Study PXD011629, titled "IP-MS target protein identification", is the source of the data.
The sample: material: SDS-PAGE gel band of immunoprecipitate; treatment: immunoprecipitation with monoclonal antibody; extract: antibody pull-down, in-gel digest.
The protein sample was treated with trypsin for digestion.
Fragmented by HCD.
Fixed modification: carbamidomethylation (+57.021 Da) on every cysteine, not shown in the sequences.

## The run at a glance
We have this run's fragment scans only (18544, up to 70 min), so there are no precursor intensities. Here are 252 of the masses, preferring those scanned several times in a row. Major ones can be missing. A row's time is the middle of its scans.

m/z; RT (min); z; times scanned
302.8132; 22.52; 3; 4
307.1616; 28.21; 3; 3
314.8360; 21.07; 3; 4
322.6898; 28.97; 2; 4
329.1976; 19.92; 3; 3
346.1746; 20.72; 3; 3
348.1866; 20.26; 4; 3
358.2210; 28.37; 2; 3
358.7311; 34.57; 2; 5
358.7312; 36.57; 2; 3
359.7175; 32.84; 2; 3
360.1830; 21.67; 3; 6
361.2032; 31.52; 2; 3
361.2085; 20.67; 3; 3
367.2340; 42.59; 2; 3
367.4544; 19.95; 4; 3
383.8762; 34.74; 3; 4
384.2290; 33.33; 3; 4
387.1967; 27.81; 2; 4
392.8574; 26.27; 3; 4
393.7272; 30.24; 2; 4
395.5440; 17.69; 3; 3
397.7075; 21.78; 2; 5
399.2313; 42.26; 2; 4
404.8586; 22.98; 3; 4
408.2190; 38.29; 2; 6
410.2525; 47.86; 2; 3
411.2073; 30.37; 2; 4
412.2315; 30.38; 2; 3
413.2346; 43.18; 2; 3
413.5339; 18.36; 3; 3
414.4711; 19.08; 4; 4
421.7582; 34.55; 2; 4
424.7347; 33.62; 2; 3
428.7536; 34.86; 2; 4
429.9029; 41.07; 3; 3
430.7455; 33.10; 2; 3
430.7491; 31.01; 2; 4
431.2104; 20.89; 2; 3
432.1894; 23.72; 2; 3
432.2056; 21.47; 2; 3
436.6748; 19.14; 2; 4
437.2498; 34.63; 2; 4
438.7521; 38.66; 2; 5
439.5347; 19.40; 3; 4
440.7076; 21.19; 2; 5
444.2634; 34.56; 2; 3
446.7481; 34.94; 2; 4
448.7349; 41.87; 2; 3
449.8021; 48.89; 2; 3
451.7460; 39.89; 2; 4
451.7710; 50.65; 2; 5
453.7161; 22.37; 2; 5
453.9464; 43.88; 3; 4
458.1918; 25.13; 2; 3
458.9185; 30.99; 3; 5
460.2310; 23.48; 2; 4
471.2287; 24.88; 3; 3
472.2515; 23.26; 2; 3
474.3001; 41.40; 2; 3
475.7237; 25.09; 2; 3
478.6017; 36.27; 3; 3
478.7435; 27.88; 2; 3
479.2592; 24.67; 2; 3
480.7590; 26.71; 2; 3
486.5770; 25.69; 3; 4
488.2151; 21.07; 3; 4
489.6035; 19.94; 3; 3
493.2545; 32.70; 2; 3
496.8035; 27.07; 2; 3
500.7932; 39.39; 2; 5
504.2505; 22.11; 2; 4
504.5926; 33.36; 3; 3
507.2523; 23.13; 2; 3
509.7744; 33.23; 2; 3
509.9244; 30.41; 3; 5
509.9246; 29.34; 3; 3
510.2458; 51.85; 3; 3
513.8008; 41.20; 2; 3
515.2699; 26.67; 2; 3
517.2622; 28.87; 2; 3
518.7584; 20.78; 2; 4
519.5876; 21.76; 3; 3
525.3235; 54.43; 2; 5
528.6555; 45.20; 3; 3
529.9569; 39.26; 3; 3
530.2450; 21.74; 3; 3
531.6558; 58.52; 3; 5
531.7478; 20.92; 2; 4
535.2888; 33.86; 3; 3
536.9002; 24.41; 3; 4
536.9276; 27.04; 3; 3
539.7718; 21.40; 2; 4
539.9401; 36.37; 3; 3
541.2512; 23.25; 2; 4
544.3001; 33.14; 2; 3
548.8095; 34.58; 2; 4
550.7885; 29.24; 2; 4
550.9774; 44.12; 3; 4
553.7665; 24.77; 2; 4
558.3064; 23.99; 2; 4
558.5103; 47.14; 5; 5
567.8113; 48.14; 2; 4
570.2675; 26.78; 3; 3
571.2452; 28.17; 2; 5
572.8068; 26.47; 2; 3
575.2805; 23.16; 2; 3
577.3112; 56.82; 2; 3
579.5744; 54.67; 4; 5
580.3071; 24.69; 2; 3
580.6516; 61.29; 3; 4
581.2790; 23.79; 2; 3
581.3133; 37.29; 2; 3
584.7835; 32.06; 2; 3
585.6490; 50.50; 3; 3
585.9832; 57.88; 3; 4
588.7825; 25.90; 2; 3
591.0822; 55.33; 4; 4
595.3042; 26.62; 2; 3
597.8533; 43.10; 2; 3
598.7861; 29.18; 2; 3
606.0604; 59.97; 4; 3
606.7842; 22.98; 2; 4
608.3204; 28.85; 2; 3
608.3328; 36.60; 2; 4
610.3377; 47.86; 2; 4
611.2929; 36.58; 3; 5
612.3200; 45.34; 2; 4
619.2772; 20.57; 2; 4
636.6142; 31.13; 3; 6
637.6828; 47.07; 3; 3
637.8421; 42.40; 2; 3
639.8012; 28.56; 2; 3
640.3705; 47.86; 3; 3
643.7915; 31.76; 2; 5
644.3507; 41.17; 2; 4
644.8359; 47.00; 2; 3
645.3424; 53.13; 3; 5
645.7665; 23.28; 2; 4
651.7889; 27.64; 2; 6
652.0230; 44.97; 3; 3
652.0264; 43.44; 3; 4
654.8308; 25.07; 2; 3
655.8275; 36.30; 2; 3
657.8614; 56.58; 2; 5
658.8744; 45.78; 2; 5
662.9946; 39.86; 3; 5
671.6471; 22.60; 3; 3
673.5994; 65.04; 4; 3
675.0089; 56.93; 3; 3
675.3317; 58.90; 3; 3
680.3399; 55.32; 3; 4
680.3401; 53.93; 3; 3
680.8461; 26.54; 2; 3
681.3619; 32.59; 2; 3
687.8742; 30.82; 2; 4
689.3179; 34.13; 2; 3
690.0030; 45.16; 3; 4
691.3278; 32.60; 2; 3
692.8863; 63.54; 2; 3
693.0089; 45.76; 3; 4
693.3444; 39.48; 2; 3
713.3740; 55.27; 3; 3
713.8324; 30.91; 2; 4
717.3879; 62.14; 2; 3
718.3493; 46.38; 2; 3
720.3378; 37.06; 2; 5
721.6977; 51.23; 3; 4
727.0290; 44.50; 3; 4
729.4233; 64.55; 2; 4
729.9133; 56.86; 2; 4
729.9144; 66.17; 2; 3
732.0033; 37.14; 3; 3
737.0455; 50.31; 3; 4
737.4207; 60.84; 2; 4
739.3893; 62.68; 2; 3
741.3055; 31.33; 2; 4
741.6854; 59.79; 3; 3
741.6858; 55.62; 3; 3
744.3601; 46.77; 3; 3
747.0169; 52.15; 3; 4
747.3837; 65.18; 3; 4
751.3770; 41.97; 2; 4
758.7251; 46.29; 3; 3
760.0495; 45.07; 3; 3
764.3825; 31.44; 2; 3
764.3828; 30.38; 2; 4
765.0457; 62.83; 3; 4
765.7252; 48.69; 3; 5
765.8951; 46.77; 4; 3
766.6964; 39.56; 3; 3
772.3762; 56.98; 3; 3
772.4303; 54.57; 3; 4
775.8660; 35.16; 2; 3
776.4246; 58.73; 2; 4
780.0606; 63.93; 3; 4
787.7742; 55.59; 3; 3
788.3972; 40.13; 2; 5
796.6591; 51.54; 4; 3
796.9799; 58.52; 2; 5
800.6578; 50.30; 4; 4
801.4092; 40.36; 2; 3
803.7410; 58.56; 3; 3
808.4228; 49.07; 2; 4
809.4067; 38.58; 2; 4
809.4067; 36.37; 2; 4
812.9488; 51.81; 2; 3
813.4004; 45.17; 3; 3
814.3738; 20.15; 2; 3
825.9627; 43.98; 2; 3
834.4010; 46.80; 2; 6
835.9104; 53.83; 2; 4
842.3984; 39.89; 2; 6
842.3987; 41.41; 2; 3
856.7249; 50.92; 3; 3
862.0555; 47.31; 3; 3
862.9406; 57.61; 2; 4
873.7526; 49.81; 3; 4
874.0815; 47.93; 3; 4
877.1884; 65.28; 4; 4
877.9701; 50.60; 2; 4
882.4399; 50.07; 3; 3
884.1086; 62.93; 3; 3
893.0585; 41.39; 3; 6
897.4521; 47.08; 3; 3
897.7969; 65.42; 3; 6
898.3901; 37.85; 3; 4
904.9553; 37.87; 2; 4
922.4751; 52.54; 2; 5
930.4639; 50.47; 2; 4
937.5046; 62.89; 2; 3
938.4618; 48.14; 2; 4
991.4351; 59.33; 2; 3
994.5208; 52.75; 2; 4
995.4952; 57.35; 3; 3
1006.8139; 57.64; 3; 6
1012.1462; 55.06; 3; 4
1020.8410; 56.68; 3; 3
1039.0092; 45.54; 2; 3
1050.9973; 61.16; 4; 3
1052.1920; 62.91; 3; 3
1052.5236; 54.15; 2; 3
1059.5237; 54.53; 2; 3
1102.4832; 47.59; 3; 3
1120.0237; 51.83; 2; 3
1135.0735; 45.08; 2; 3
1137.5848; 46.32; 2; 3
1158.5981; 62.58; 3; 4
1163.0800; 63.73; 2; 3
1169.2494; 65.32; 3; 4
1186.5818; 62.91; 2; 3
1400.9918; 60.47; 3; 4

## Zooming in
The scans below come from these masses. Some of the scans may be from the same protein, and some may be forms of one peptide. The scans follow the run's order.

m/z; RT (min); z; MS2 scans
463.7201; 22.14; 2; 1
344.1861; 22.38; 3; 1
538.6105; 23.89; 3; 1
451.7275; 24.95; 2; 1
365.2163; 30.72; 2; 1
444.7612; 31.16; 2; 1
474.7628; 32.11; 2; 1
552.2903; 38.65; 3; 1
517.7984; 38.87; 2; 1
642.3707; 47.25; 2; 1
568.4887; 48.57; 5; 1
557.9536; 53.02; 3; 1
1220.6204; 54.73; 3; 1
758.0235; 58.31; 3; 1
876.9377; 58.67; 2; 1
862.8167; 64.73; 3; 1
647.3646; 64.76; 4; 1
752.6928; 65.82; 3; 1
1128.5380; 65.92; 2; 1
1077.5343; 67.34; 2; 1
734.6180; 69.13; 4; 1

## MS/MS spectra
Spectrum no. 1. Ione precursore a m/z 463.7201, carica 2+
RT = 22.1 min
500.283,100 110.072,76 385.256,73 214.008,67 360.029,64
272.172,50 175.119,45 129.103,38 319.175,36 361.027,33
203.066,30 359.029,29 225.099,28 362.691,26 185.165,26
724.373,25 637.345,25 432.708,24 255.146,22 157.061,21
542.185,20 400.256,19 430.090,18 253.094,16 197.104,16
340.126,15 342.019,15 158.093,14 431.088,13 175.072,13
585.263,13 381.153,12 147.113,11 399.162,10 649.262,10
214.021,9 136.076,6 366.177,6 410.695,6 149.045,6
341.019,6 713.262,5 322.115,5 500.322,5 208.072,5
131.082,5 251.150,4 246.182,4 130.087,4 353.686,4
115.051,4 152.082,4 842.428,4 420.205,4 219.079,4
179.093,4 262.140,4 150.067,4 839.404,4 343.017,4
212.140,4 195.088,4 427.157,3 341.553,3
Fragment matches:
| m/z | ion |
|---|---|
| 175.12 | y1 |
| 272.17 | y2 |
| 385.26 | y3 |
| 500.28 | y4 |
| 637.35 | y5 |
| 319.18 | y5++ |
| 724.37 | y6 |
| 362.69 | y6++ |
| 839.40 | y7 |
| 420.21 | y7++ |
| 203.07 | b2 |
| 427.16 | b4 |
| 542.19 | b5 |
| 158.09 | y1-NH3 |
| 255.15 | y2-NH3 |
| 353.69 | y6-H2O++ |
| 175.07 | a2 |
| 399.16 | a4 |
| 197.10 | internal SH-CO |
| 225.10 | internal SH |
| 253.09 | internal HD |
| 322.12 | internal DSH-H2O |
| 340.13 | internal DSH |
| 366.18 | internal HDI |
| 110.07 | Imm-H |
Assignment: SDSHDIPR
Reliability: very strong
Source protein: Heme A synthase COX15 (COX15, Q7KZN9, Homo sapiens)

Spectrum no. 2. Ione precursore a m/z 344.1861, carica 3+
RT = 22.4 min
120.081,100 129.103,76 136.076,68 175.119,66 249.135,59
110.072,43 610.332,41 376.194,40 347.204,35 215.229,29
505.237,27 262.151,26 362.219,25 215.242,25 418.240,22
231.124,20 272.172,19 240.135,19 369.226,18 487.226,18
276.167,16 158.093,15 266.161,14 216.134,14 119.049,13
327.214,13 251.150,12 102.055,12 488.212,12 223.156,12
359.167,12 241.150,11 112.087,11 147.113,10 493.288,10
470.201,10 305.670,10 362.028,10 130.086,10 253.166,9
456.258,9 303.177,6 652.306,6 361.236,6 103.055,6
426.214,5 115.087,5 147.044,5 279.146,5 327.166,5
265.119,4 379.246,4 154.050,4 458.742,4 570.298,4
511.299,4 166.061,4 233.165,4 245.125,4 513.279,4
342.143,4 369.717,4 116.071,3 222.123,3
Fragment matches:
| m/z | ion |
|---|---|
| 175.12 | y1 |
| 262.15 | y2 |
| 376.19 | y3 |
| 505.24 | y4 |
| 652.31 | y5 |
| 266.16 | b2 |
| 379.25 | b3 |
| 158.09 | y1-NH3 |
| 245.13 | y2-NH3 |
| 359.17 | y3-NH3 |
| 487.23 | y4-H2O |
| 488.21 | y4-NH3 |
| 249.14 | b2-NH3 |
| 361.24 | b3-H2O |
| 362.22 | b3-NH3 |
| 223.16 | internal HL-CO |
| 251.15 | internal HL |
| 102.06 | Imm-E |
| 110.07 | Imm-H |
| 112.09 | Imm-R-NH3 |
| 120.08 | Imm-F |
Assignment: KHLFENSR
Reliability: very strong
Source protein: Outer mitochondrial transmembrane helix translocase (ATAD1, Q8NBU5, Homo sapiens)

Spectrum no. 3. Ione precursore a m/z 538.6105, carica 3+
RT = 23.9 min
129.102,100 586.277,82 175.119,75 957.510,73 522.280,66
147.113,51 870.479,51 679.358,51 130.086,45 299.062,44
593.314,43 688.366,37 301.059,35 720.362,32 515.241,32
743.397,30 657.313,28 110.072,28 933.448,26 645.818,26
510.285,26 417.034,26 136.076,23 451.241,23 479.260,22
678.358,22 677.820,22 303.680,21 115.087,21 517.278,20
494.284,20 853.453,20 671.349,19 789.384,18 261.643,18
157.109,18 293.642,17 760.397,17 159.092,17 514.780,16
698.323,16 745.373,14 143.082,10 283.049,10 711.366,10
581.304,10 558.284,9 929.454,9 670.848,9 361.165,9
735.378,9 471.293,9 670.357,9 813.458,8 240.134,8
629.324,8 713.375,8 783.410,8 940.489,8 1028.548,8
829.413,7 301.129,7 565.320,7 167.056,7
Fragment matches:
| m/z | ion |
|---|---|
| 147.11 | y1 |
| 471.29 | y4 |
| 813.46 | y7 |
| 870.48 | y8 |
| 957.51 | y9 |
| 479.26 | y9++ |
| 1028.55 | y10 |
| 514.78 | y10++ |
| 361.17 | b3 |
| 515.24 | b5 |
| 586.28 | b6 |
| 293.64 | b6++ |
| 657.31 | b7 |
| 677.82 | b14++ |
| 129.10 | y1-H2O |
| 130.09 | y1-NH3 |
| 853.45 | y8-NH3 |
| 940.49 | y9-NH3 |
| 720.36 | y15-H2O++ |
| 451.24 | b5-CH4SO |
| 522.28 | b6-CH4SO |
| 593.31 | b7-CH4SO |
| 558.28 | a6 |
| 517.28 | precursor-CH4SO+++ |
Assignment: RM(+15.99)GPGAASGGERPNLK
Reliability: very strong
Source protein: Ras-related protein Rab-1B (RAB1B, Q9H0U4, Homo sapiens)

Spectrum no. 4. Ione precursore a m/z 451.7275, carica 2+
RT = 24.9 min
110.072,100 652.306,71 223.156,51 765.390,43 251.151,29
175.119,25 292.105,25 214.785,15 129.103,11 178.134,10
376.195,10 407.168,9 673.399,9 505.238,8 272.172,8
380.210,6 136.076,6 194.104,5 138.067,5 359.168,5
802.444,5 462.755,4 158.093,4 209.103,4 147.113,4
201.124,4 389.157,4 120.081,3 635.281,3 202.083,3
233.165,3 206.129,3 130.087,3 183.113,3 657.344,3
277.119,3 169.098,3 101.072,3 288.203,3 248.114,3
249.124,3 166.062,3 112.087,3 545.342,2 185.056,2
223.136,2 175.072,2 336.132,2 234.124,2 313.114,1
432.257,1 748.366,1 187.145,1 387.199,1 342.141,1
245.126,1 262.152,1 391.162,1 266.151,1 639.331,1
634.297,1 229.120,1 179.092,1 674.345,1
Relative to scan 2, this peptide measures about 128.10 Da lighter. The peaks in common include that scan's y1, y2, y3, y4 and y5. Shifted by that mass: that scan's b3 to 251.15 (b2 here).
Fragment matches:
| m/z | ion |
|---|---|
| 175.12 | y1 |
| 262.15 | y2 |
| 376.20 | y3 |
| 505.24 | y4 |
| 652.31 | y5 |
| 765.39 | y6 |
| 251.15 | b2 |
| 158.09 | y1-NH3 |
| 245.13 | y2-NH3 |
| 359.17 | y3-NH3 |
| 634.30 | y5-H2O |
| 635.28 | y5-NH3 |
| 748.37 | y6-NH3 |
| 380.21 | b3-H2O |
| 223.16 | a2 |
| 202.08 | internal NS |
| 249.12 | internal FE-CO |
| 277.12 | internal FE |
| 391.16 | internal FEN |
| 110.07 | Imm-H |
| 112.09 | Imm-R-NH3 |
| 120.08 | Imm-F |
Assignment: HLFENSR
Reliability: very strong
Source protein: Outer mitochondrial transmembrane helix translocase (ATAD1, Q8NBU5, Homo sapiens)

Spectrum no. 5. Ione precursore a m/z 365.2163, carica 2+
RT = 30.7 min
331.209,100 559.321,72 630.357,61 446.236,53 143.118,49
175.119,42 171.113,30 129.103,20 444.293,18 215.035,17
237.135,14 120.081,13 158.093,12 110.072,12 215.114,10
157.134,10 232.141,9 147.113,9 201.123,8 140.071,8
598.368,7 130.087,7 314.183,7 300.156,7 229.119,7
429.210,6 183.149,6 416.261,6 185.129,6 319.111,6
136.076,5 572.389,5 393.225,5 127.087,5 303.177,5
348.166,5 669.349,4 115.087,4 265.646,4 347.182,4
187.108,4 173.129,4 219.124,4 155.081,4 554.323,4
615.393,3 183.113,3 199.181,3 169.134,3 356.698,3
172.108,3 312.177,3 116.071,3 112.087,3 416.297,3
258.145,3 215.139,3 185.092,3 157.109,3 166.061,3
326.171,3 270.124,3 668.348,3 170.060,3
Fragment matches:
| m/z | ion |
|---|---|
| 175.12 | y1 |
| 232.14 | y2 |
| 331.21 | y3 |
| 446.24 | y4 |
| 559.32 | y5 |
| 630.36 | y6 |
| 171.11 | b2 |
| 157.11 | y1-H2O |
| 158.09 | y1-NH3 |
| 215.11 | y2-NH3 |
| 314.18 | y3-NH3 |
| 429.21 | y4-NH3 |
| 143.12 | a2 |
| 157.13 | internal AL-CO |
| 185.13 | internal AL |
| 201.12 | internal LD-CO |
| 229.12 | internal LD |
| 300.16 | internal ALD |
| 112.09 | Imm-R-NH3 |
Assignment: VALDVGR
Reliability: very strong
Source protein: DNA polymerase subunit gamma-2 (POLG2, Q9UHN1, Homo sapiens)

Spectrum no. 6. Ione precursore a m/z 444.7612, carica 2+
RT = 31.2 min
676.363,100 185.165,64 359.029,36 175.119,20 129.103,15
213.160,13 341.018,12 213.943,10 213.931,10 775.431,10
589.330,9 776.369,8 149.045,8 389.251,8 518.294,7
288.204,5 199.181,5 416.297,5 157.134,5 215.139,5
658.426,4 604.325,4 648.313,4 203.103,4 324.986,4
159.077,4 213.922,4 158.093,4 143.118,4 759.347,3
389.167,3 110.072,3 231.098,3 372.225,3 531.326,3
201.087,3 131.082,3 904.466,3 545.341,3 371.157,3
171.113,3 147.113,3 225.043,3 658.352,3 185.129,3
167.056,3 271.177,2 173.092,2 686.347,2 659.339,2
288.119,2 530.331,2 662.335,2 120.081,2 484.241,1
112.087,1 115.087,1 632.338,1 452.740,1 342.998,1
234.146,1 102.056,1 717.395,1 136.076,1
Fragment matches:
| m/z | ion |
|---|---|
| 175.12 | y1 |
| 288.20 | y2 |
| 389.25 | y3 |
| 518.29 | y4 |
| 589.33 | y5 |
| 676.36 | y6 |
| 775.43 | y7 |
| 213.16 | b2 |
| 158.09 | y1-NH3 |
| 271.18 | y2-NH3 |
| 372.23 | y3-NH3 |
| 658.35 | y6-H2O |
| 659.34 | y6-NH3 |
| 185.17 | a2 |
| 131.08 | internal SA-CO |
| 159.08 | internal SA |
| 173.09 | internal AE-CO |
| 201.09 | internal AE |
| 203.10 | internal ET-CO |
| 215.14 | internal TL |
| 231.10 | internal ET |
| 288.12 | internal SAE |
| 389.17 | internal SAET |
| 102.06 | Imm-E |
| 112.09 | Imm-R-NH3 |
Assignment: LVSAETLR
Reliability: very strong
Source protein: DNA polymerase subunit gamma-2 (POLG2, Q9UHN1, Homo sapiens)

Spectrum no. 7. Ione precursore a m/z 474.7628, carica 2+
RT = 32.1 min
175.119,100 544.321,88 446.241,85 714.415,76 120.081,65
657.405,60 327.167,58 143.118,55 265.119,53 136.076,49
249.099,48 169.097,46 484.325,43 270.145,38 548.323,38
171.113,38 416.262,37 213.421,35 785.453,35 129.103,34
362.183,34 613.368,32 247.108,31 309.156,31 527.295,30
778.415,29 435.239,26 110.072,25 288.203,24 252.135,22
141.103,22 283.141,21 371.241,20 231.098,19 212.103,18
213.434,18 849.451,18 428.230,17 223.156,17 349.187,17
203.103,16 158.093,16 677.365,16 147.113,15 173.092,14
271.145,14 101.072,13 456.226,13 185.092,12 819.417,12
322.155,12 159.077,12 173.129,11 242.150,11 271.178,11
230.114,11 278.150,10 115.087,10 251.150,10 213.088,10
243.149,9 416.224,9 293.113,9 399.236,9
Fragment matches:
| m/z | ion |
|---|---|
| 175.12 | y1 |
| 322.16 | y2 |
| 435.24 | y3 |
| 548.32 | y4 |
| 677.37 | y5 |
| 778.42 | y6 |
| 849.45 | y7 |
| 171.11 | b2 |
| 158.09 | y1-NH3 |
| 371.24 | y3-CH4SO |
| 484.33 | y4-CH4SO |
| 613.37 | y5-CH4SO |
| 714.42 | y6-CH4SO |
| 785.45 | y7-CH4SO |
| 416.22 | y7-H2O++ |
| 143.12 | a2 |
Assignment: VATELIM(+15.99)R
Reliability: very strong
Source protein: Ras-related protein Rab-43 (RAB43, Q86YS6, Homo sapiens)

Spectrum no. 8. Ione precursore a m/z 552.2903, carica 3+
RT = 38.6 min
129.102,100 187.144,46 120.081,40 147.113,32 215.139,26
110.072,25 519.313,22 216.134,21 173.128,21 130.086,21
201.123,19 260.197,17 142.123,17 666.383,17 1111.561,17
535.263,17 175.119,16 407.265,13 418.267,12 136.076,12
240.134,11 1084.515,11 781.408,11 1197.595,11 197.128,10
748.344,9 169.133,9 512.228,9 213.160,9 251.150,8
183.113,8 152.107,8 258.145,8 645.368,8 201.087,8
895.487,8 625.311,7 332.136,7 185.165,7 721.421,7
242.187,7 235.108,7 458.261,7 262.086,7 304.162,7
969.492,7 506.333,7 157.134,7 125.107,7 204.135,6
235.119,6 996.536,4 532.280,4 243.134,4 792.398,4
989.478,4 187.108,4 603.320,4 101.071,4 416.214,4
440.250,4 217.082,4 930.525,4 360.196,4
Fragment matches:
| m/z | ion |
|---|---|
| 147.11 | y1 |
| 260.20 | y2 |
| 418.27 | y4 |
| 519.31 | y5 |
| 666.38 | y6 |
| 781.41 | y7 |
| 969.49 | y9 |
| 1084.52 | y10 |
| 1197.60 | y11 |
| 201.12 | b2 |
| 458.26 | b4 |
| 989.48 | b9 |
| 129.10 | y1-H2O |
| 130.09 | y1-NH3 |
| 242.19 | y2-H2O |
| 183.11 | b2-H2O |
| 440.25 | b4-H2O |
| 173.13 | a2 |
| 120.08 | Imm-F |
Assignment: LSEKLDSTDFTGTIK
Reliability: very strong
Source protein: Transferrin receptor protein 1 (TFRC, P02786, Homo sapiens)

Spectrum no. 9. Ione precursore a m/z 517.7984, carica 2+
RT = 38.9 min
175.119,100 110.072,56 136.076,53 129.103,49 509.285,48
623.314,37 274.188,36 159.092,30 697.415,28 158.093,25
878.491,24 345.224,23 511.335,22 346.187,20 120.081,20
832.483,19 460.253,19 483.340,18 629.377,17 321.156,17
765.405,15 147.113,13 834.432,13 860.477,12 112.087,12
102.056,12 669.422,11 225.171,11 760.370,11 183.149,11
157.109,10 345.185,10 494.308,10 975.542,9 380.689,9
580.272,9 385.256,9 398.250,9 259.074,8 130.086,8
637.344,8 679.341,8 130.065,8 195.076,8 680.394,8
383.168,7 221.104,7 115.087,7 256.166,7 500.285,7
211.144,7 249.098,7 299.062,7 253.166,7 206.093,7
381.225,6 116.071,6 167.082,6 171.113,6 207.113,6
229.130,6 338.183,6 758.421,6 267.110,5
Fragment matches:
| m/z | ion |
|---|---|
| 175.12 | y1 |
| 338.18 | y2 |
| 637.34 | y4 |
| 765.41 | y5 |
| 878.49 | y6 |
| 398.25 | b3 |
| 511.34 | b4 |
| 697.42 | b5 |
| 860.48 | b6 |
| 157.11 | y1-H2O |
| 158.09 | y1-NH3 |
| 321.16 | y2-NH3 |
| 253.17 | b2-NH3 |
| 381.23 | b3-NH3 |
| 494.31 | b4-NH3 |
| 680.39 | b5-NH3 |
| 483.34 | a4 |
| 669.42 | a5 |
| 832.48 | a6 |
| 509.29 | precursor-NH3++ |
| 112.09 | Imm-R-NH3 |
| 136.08 | Imm-Y |
| 159.09 | Imm-W |
Assignment: RLQIWYR
Reliability: very strong
Source protein: NADH dehydrogenase [ubiquinone] iron-sulfur protein 7, mitochondrial (NDUFS7, O75251, Homo sapiens)

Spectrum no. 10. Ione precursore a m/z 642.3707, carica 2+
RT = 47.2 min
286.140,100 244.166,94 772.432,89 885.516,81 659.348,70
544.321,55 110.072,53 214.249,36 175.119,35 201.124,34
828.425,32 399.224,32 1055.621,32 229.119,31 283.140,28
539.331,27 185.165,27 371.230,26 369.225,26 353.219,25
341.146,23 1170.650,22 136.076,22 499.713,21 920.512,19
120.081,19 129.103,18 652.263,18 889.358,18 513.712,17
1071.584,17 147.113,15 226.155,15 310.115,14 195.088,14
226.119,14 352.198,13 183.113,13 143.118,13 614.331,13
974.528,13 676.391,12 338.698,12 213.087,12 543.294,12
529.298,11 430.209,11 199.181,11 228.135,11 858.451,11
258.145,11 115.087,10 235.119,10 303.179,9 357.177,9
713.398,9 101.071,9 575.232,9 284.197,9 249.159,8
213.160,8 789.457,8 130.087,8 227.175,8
Fragment matches:
| m/z | ion |
|---|---|
| 175.12 | y1 |
| 303.18 | y2 |
| 544.32 | y4 |
| 659.35 | y5 |
| 772.43 | y6 |
| 885.52 | y7 |
| 1055.62 | y9 |
| 1170.65 | y10 |
| 229.12 | b2 |
| 286.14 | b3 |
| 399.22 | b4 |
| 201.12 | a2 |
| 258.15 | a3 |
| 371.23 | a4 |
| 284.20 | internal GLL |
| 357.18 | internal IDQ |
| 101.07 | Imm-Q |
Assignment: IDGLLIDQIQR
Reliability: very strong
Source protein: Small ribosomal subunit protein mS22 (MRPS22, P82650, Homo sapiens)
Likely interfering peptide: HGDQHEGQHYNISPQDLETVFPHGLPPR (5+, m/z 641.91): b2 195.09, b3 310.12, y3 369.23, y5 539.33, b5 575.23, y6 676.39, b8 889.36, y8 920.51

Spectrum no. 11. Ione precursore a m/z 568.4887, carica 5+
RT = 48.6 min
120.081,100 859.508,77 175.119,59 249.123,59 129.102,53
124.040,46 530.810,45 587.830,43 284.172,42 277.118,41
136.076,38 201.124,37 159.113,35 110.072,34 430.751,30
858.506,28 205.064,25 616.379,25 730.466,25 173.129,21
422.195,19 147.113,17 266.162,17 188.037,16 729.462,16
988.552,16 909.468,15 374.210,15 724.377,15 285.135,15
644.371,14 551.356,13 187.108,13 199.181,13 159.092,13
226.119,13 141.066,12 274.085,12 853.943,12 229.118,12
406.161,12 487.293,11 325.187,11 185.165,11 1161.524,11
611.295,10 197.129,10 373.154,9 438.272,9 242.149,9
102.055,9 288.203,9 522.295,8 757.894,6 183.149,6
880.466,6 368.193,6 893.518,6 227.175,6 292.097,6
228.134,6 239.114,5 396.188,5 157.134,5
Fragment matches:
| m/z | ion |
|---|---|
| 175.12 | y1 |
| 374.21 | y6++ |
| 430.75 | y7++ |
| 487.29 | y8++ |
| 530.81 | y9++ |
| 587.83 | y10++ |
| 644.37 | y11++ |
| 205.06 | b2 |
| 292.10 | b3 |
| 141.07 | b2-CH4SO |
| 274.09 | b3-H2O |
| 373.15 | b4-H2O |
| 110.07 | Imm-H |
Assignment: GM(+15.99)SVSDLADKLSTDDLNSLIAHAHRR
Reliability: strong
Source protein: MICOS complex subunit MIC60 (IMMT, Q16891, Homo sapiens)
Likely interfering peptide: FEELTNLIR (2+, m/z 567.81): b2 277.12, y2 288.20, b3 406.16, y5 616.38, y6 729.46, y7 858.51

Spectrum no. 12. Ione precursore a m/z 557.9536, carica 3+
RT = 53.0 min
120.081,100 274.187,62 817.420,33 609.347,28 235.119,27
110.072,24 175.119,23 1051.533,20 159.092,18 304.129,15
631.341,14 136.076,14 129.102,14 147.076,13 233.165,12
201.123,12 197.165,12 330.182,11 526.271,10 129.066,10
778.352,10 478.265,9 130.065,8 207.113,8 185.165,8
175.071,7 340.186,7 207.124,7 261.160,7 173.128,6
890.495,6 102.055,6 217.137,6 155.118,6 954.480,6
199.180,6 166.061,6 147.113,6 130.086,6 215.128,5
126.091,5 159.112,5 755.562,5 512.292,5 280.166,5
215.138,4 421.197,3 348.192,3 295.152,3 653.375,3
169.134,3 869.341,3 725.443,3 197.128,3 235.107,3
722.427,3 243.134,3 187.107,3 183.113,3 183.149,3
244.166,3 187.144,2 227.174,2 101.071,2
Fragment matches:
| m/z | ion |
|---|---|
| 175.12 | y1 |
| 274.19 | y2 |
| 631.34 | y5 |
| 817.42 | y6 |
| 954.48 | y7 |
| 1051.53 | y8 |
| 526.27 | y8++ |
| 175.07 | b2 |
| 304.13 | b3-H2O |
| 147.08 | a2 |
| 159.11 | internal SV-CO |
| 169.13 | internal VP-CO |
| 173.13 | internal LS-CO |
| 183.11 | internal LS-H2O |
| 187.11 | internal SV |
| 197.13 | internal VP |
| 201.12 | internal LS |
| 207.11 | internal SF-CO |
| 207.12 | internal PH-CO |
| 215.14 | internal IE-CO |
| 233.17 | internal FL-CO |
| 235.11 | internal SF |
| 235.12 | internal PH |
| 243.13 | internal IE |
| 261.16 | internal FL |
| 330.18 | internal SFL-H2O |
| 348.19 | internal SFL |
| 421.20 | internal PHW |
| 778.35 | internal PHWIED |
| 102.06 | Imm-E |
| 110.07 | Imm-H |
| 120.08 | Imm-F |
| 159.09 | Imm-W |
Assignment: SSFLSVPHWIEDVR
Reliability: very strong
Source protein: Ras-related protein Rab-43 (RAB43, Q86YS6, Homo sapiens)

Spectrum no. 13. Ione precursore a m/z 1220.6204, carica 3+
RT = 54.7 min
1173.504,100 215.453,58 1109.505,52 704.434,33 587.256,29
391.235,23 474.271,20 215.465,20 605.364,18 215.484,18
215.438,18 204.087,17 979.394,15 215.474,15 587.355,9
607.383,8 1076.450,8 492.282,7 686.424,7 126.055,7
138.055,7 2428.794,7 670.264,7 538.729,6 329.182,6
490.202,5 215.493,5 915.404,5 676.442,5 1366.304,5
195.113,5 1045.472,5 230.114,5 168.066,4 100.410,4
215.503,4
Fragment matches:
| m/z | ion |
|---|---|
| 670.26 | y5 |
| 979.39 | y8 |
| 490.20 | y8++ |
| 1076.45 | y9 |
| 538.73 | y9++ |
| 1173.50 | y10 |
| 587.26 | y10++ |
| 230.11 | b2 |
| 329.18 | b3 |
| 915.40 | y8-CH4SO |
| 1109.51 | y10-CH4SO |
| 391.24 | internal PPPV |
| 492.28 | internal PPPVT |
| 605.36 | internal PPPVTL |
| 607.38 | internal PPVTLV |
Assignment: TQVLSPATAGSSSSDIAPLPPPVTLVPPPPDTM(+15.99)SCR
Reliability: weak
Source protein: Syntaxin-5 (STX5, Q13190, Homo sapiens), if the peptide is right

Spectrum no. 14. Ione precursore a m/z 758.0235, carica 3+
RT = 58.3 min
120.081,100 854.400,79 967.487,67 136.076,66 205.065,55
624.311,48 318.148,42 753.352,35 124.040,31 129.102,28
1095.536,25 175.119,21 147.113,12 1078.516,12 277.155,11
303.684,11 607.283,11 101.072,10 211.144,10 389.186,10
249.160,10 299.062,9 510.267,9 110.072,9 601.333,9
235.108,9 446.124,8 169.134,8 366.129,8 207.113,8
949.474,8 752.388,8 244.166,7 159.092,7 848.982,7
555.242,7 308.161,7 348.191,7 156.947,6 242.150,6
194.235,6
Fragment matches:
| m/z | ion |
|---|---|
| 175.12 | y1 |
| 510.27 | y4 |
| 624.31 | y5 |
| 753.35 | y6 |
| 854.40 | y7 |
| 967.49 | y8 |
| 1095.54 | y9 |
| 205.07 | b2 |
| 318.15 | b3 |
| 389.19 | b4 |
| 607.28 | y5-NH3 |
| 949.47 | y8-H2O |
| 1078.52 | y9-NH3 |
| 601.33 | b6-CH4SO |
| 207.11 | internal AY-CO |
| 235.11 | internal AY |
| 242.15 | internal QL |
| 249.16 | internal YL-CO |
| 277.16 | internal YL |
| 348.19 | internal LAY |
| 366.13 | internal YDS |
| 555.24 | internal YLYD |
| 101.07 | Imm-Q |
| 120.08 | Imm-F |
| 136.08 | Imm-Y |
Assignment: GM(+15.99)LAYLYDSFQLTENSFTR
Reliability: very strong
Source protein: DNA polymerase subunit gamma-2 (POLG2, Q9UHN1, Homo sapiens)

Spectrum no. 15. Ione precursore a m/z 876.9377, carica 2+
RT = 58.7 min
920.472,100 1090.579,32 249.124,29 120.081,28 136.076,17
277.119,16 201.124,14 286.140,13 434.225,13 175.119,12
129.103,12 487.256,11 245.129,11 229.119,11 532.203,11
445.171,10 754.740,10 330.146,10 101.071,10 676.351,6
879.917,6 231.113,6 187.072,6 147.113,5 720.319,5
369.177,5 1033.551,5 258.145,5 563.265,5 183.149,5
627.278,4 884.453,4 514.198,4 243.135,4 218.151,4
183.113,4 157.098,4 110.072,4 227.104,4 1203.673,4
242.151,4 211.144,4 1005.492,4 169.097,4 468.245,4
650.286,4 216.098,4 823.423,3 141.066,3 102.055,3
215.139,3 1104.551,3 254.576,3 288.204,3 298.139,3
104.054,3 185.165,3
Fragment matches:
| m/z | ion |
|---|---|
| 147.11 | y1 |
| 218.15 | y2 |
| 434.23 | y4 |
| 563.27 | y5 |
| 676.35 | y6 |
| 823.42 | y7 |
| 920.47 | y8 |
| 1033.55 | y9 |
| 1090.58 | y10 |
| 1203.67 | y11 |
| 277.12 | b2 |
| 720.32 | b7 |
| 129.10 | y1-H2O |
| 201.12 | y2-NH3 |
| 330.15 | b3-H2O |
| 445.17 | b4-H2O |
| 532.20 | b5-H2O |
| 102.06 | a1 |
| 249.12 | a2 |
| 183.15 | internal IP-CO |
| 187.07 | internal AD |
| 211.14 | internal IP |
| 215.14 | internal LE-CO |
| 243.14 | internal LE |
| 245.13 | internal PF |
| 258.15 | internal SLG |
| 487.26 | internal PFLE |
| 120.08 | Imm-F |
Assignment: EFADSLGIPFLETS(+27.99)AK
Reliability: moderate
Runners-up: EFADSLGIPFLET(+27.99)SAK, very weak
Source protein: Ras-related protein Rab-1B (RAB1B, Q9H0U4, Homo sapiens) (or a close relative)

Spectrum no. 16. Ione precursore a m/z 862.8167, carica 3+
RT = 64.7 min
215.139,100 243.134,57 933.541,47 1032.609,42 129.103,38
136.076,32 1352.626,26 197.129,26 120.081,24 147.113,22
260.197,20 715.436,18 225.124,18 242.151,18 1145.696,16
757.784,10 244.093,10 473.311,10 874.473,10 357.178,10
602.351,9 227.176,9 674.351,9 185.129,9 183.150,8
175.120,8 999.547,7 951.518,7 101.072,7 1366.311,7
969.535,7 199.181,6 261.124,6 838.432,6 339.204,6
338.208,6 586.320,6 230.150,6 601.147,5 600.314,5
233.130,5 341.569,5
Fragment matches:
| m/z | ion |
|---|---|
| 147.11 | y1 |
| 260.20 | y2 |
| 473.31 | y4 |
| 602.35 | y5 |
| 715.44 | y6 |
| 933.54 | y8 |
| 1032.61 | y9 |
| 1145.70 | y10 |
| 243.13 | b2 |
| 969.54 | b8 |
| 129.10 | y1-H2O |
| 225.12 | b2-H2O |
| 338.21 | b3-H2O |
| 838.43 | b7-H2O |
| 951.52 | b8-H2O |
| 215.14 | a2 |
| 199.18 | internal IL-CO |
| 227.18 | internal IL |
| 242.15 | internal LQ |
| 244.09 | internal QD |
| 357.18 | internal LQD |
| 101.07 | Imm-Q |
| 120.08 | Imm-F |
Assignment: EILQDKELSKEQLVAFLENVLK
Reliability: strong
Source protein: DNA polymerase subunit gamma-2 (POLG2, Q9UHN1, Homo sapiens)

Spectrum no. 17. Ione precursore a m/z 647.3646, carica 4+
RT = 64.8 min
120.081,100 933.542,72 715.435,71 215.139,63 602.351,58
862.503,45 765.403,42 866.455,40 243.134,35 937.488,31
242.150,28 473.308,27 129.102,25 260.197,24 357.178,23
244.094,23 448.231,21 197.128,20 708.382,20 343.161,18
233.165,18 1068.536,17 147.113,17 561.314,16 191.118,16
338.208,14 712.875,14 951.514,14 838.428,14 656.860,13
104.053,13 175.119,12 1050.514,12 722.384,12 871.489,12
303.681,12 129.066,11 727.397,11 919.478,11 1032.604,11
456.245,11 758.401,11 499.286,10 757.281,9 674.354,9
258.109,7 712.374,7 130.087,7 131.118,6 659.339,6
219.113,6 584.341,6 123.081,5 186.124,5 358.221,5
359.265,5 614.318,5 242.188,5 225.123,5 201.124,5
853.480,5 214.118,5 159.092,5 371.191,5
The same neutral mass as scan 16, in a different charge state and at about the same time. Recurring here: that scan's b2, y1, y2, y4, y5, y6, y8 and y9.
Fragment matches:
| m/z | ion |
|---|---|
| 147.11 | y1 |
| 260.20 | y2 |
| 359.27 | y3 |
| 473.31 | y4 |
| 602.35 | y5 |
| 715.44 | y6 |
| 358.22 | y6++ |
| 862.50 | y7 |
| 933.54 | y8 |
| 1032.60 | y9 |
| 243.13 | b2 |
| 727.40 | b6 |
| 129.10 | y1-H2O |
| 130.09 | y1-NH3 |
| 242.19 | y2-H2O |
| 584.34 | y5-H2O |
| 225.12 | b2-H2O |
| 338.21 | b3-H2O |
| 838.43 | b7-H2O |
| 951.51 | b8-H2O |
| 712.37 | b12-H2O++ |
| 215.14 | a2 |
| 186.12 | internal NV-CO |
| 191.12 | internal AF-CO |
| 201.12 | internal LS |
| 214.12 | internal NV |
| 219.11 | internal AF |
| 242.15 | internal LQ |
| 244.09 | internal QD |
| 258.11 | internal EQ |
| 343.16 | internal ENV |
| 357.18 | internal LQD |
| 371.19 | internal EQL |
| 456.25 | internal LENV |
| 499.29 | internal KEQL |
| 120.08 | Imm-F |
Assignment: EILQDKELSKEQLVAFLENVLK
Reliability: very strong
Source protein: DNA polymerase subunit gamma-2 (POLG2, Q9UHN1, Homo sapiens)

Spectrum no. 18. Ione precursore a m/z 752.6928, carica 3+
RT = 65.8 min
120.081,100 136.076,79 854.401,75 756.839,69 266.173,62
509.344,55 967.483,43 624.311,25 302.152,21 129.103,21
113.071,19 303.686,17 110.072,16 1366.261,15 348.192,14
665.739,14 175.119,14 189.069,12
Compared with scan 14, the neutral mass is about 15.99 Da lighter. Recurring here: that scan's y1, y5, y7 and y8. Shifted by that mass: that scan's b2 to 189.07, b3 to 302.15.
Fragment matches:
| m/z | ion |
|---|---|
| 175.12 | y1 |
| 624.31 | y5 |
| 854.40 | y7 |
| 967.48 | y8 |
| 189.07 | b2 |
| 302.15 | b3 |
| 348.19 | internal LAY |
| 120.08 | Imm-F |
| 136.08 | Imm-Y |
Assignment: GMLAYLYDSFQLTENSFTR
Reliability: strong
Source protein: DNA polymerase subunit gamma-2 (POLG2, Q9UHN1, Homo sapiens)

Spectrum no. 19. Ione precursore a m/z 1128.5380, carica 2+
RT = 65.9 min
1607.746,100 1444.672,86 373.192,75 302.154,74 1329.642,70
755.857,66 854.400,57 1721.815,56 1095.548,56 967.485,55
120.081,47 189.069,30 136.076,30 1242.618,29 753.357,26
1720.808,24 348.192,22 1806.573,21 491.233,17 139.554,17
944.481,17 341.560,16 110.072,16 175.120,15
The same neutral mass as scan 18, at another charge and at about the same time. The peaks in common include that scan's b2, b3, y1, y7 and y8.
Fragment matches:
| m/z | ion |
|---|---|
| 175.12 | y1 |
| 753.36 | y6 |
| 854.40 | y7 |
| 967.49 | y8 |
| 1095.55 | y9 |
| 1242.62 | y10 |
| 1329.64 | y11 |
| 1444.67 | y12 |
| 1607.75 | y13 |
| 1720.81 | y14 |
| 189.07 | b2 |
| 302.15 | b3 |
| 373.19 | b4 |
| 348.19 | internal LAY |
| 120.08 | Imm-F |
| 136.08 | Imm-Y |
Assignment: GMLAYLYDSFQLTENSFTR
Reliability: very strong
Source protein: DNA polymerase subunit gamma-2 (POLG2, Q9UHN1, Homo sapiens)

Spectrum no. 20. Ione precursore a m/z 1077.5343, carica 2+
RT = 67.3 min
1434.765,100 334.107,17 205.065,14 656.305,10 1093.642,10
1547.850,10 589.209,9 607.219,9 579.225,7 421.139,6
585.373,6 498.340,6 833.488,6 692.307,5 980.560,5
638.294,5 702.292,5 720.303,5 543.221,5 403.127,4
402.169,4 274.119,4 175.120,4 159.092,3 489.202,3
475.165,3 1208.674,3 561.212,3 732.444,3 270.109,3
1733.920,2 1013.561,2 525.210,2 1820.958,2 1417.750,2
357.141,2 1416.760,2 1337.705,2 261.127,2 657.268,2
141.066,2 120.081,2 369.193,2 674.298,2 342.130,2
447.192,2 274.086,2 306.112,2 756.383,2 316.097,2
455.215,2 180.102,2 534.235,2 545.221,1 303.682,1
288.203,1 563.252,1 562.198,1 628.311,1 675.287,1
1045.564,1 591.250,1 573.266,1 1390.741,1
Fragment matches:
| m/z | ion |
|---|---|
| 175.12 | y1 |
| 288.20 | y2 |
| 498.34 | y4 |
| 585.37 | y5 |
| 732.44 | y6 |
| 833.49 | y7 |
| 980.56 | y8 |
| 1093.64 | y9 |
| 1208.67 | y10 |
| 1337.71 | y11 |
| 1434.77 | y12 |
| 1547.85 | y13 |
| 1733.92 | y14 |
| 1820.96 | y15 |
| 205.07 | b2 |
| 334.11 | b3 |
| 421.14 | b4 |
| 607.22 | b5 |
| 720.30 | b6 |
| 1416.76 | y12-H2O |
| 1417.75 | y12-NH3 |
| 141.07 | b2-CH4SO |
| 270.11 | b3-CH4SO |
| 316.10 | b3-H2O |
| 357.14 | b4-CH4SO |
| 403.13 | b4-H2O |
| 543.22 | b5-CH4SO |
| 589.21 | b5-H2O |
| 656.31 | b6-CH4SO |
| 702.29 | b6-H2O |
| 306.11 | a3 |
| 579.23 | a5 |
| 692.31 | a6 |
| 274.12 | internal SW |
| 342.13 | internal PED |
| 455.22 | internal IPED |
| 120.08 | Imm-F |
| 159.09 | Imm-W |
Assignment: M(+15.99)GESWIPEDLFTFSPILR
Reliability: very strong
Source protein: Heme A synthase COX15 (COX15, Q7KZN9, Homo sapiens)

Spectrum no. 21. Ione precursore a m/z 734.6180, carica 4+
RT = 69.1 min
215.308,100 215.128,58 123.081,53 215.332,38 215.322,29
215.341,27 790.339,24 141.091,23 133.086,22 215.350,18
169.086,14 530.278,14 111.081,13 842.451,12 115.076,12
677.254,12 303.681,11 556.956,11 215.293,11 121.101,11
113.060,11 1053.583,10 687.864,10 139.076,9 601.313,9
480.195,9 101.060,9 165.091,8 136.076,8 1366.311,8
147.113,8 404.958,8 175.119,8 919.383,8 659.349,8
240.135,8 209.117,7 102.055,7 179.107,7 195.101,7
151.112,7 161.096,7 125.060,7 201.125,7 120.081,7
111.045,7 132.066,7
Fragment matches:
| m/z | ion |
|---|---|
| 147.11 | y1 |
| 530.28 | y4 |
| 601.31 | y5 |
| 842.45 | y7 |
| 659.35 | y11++ |
| 687.86 | y12++ |
| 677.25 | b6 |
| 790.34 | b7 |
| 919.38 | b8 |
| 1053.58 | y9-CH4SO |
| 102.06 | Imm-E |
| 120.08 | Imm-F |
Assignment: ADTM(+15.99)QNIESTIVELGSIFQQLAHM(+15.99)VK
Reliability: strong
Source protein: Syntaxin-5 (STX5, Q13190, Homo sapiens)

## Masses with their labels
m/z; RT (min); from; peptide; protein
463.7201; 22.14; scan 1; SDSHDIPR; COX15
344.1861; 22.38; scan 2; KHLFENSR; ATAD1
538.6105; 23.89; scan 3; RM(+15.99)GPGAASGGERPNLK; RAB1B
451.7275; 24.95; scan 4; HLFENSR; ATAD1
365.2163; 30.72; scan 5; VALDVGR; POLG2
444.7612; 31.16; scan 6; LVSAETLR; POLG2
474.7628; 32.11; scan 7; VATELIM(+15.99)R; RAB43
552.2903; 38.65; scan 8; LSEKLDSTDFTGTIK; TFRC
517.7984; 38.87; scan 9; RLQIWYR; NDUFS7
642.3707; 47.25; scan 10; IDGLLIDQIQR; MRPS22
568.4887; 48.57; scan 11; GM(+15.99)SVSDLADKLSTDDLNSLIAHAHRR; IMMT
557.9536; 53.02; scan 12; SSFLSVPHWIEDVR; RAB43
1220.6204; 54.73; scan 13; TQVLSPATAGSSSSDIAPLPPPVTLVPPPPDTM(+15.99)SCR (uncertain); STX5, if the peptide is right
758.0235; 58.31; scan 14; GM(+15.99)LAYLYDSFQLTENSFTR; POLG2
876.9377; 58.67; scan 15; EFADSLGIPFLETS(+27.99)AK (site uncertain); RAB1B (or a close relative)
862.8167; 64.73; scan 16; EILQDKELSKEQLVAFLENVLK; POLG2
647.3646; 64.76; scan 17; EILQDKELSKEQLVAFLENVLK; POLG2
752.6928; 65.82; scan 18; GMLAYLYDSFQLTENSFTR; POLG2
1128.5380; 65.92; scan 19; GMLAYLYDSFQLTENSFTR; POLG2
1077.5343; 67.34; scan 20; M(+15.99)GESWIPEDLFTFSPILR; COX15
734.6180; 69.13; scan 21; ADTM(+15.99)QNIESTIVELGSIFQQLAHM(+15.99)VK; STX5

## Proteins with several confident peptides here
- Scans 1 and 20: 2 peptides of Heme A synthase COX15 (COX15, Q7KZN9, Homo sapiens). These scans cover residues 210-217 and 296-313 of its 410 residues.
- Scans 2 and 4: 2 peptides of Outer mitochondrial transmembrane helix translocase (ATAD1, Q8NBU5, Homo sapiens). These scans cover residues 114-121 of its 361 residues.
- Scans 3 and 15: 2 peptides of Ras-related protein Rab-1B (RAB1B, Q9H0U4, Homo sapiens). These scans cover residues 138-153 and 172-187 of its 201 residues. 1 of the peptides could also come from a close relative.
- Scans 5, 6, 14, 16, 17, 18 and 19: 4 peptides of DNA polymerase subunit gamma-2 (POLG2, Q9UHN1, Homo sapiens). These scans cover residues 147-176, 345-363 and 383-389 of its 485 residues.
- Scans 7 and 12: 2 peptides of Ras-related protein Rab-43 (RAB43, Q86YS6, Homo sapiens). These scans cover residues 104-117 and 176-183 of its 212 residues.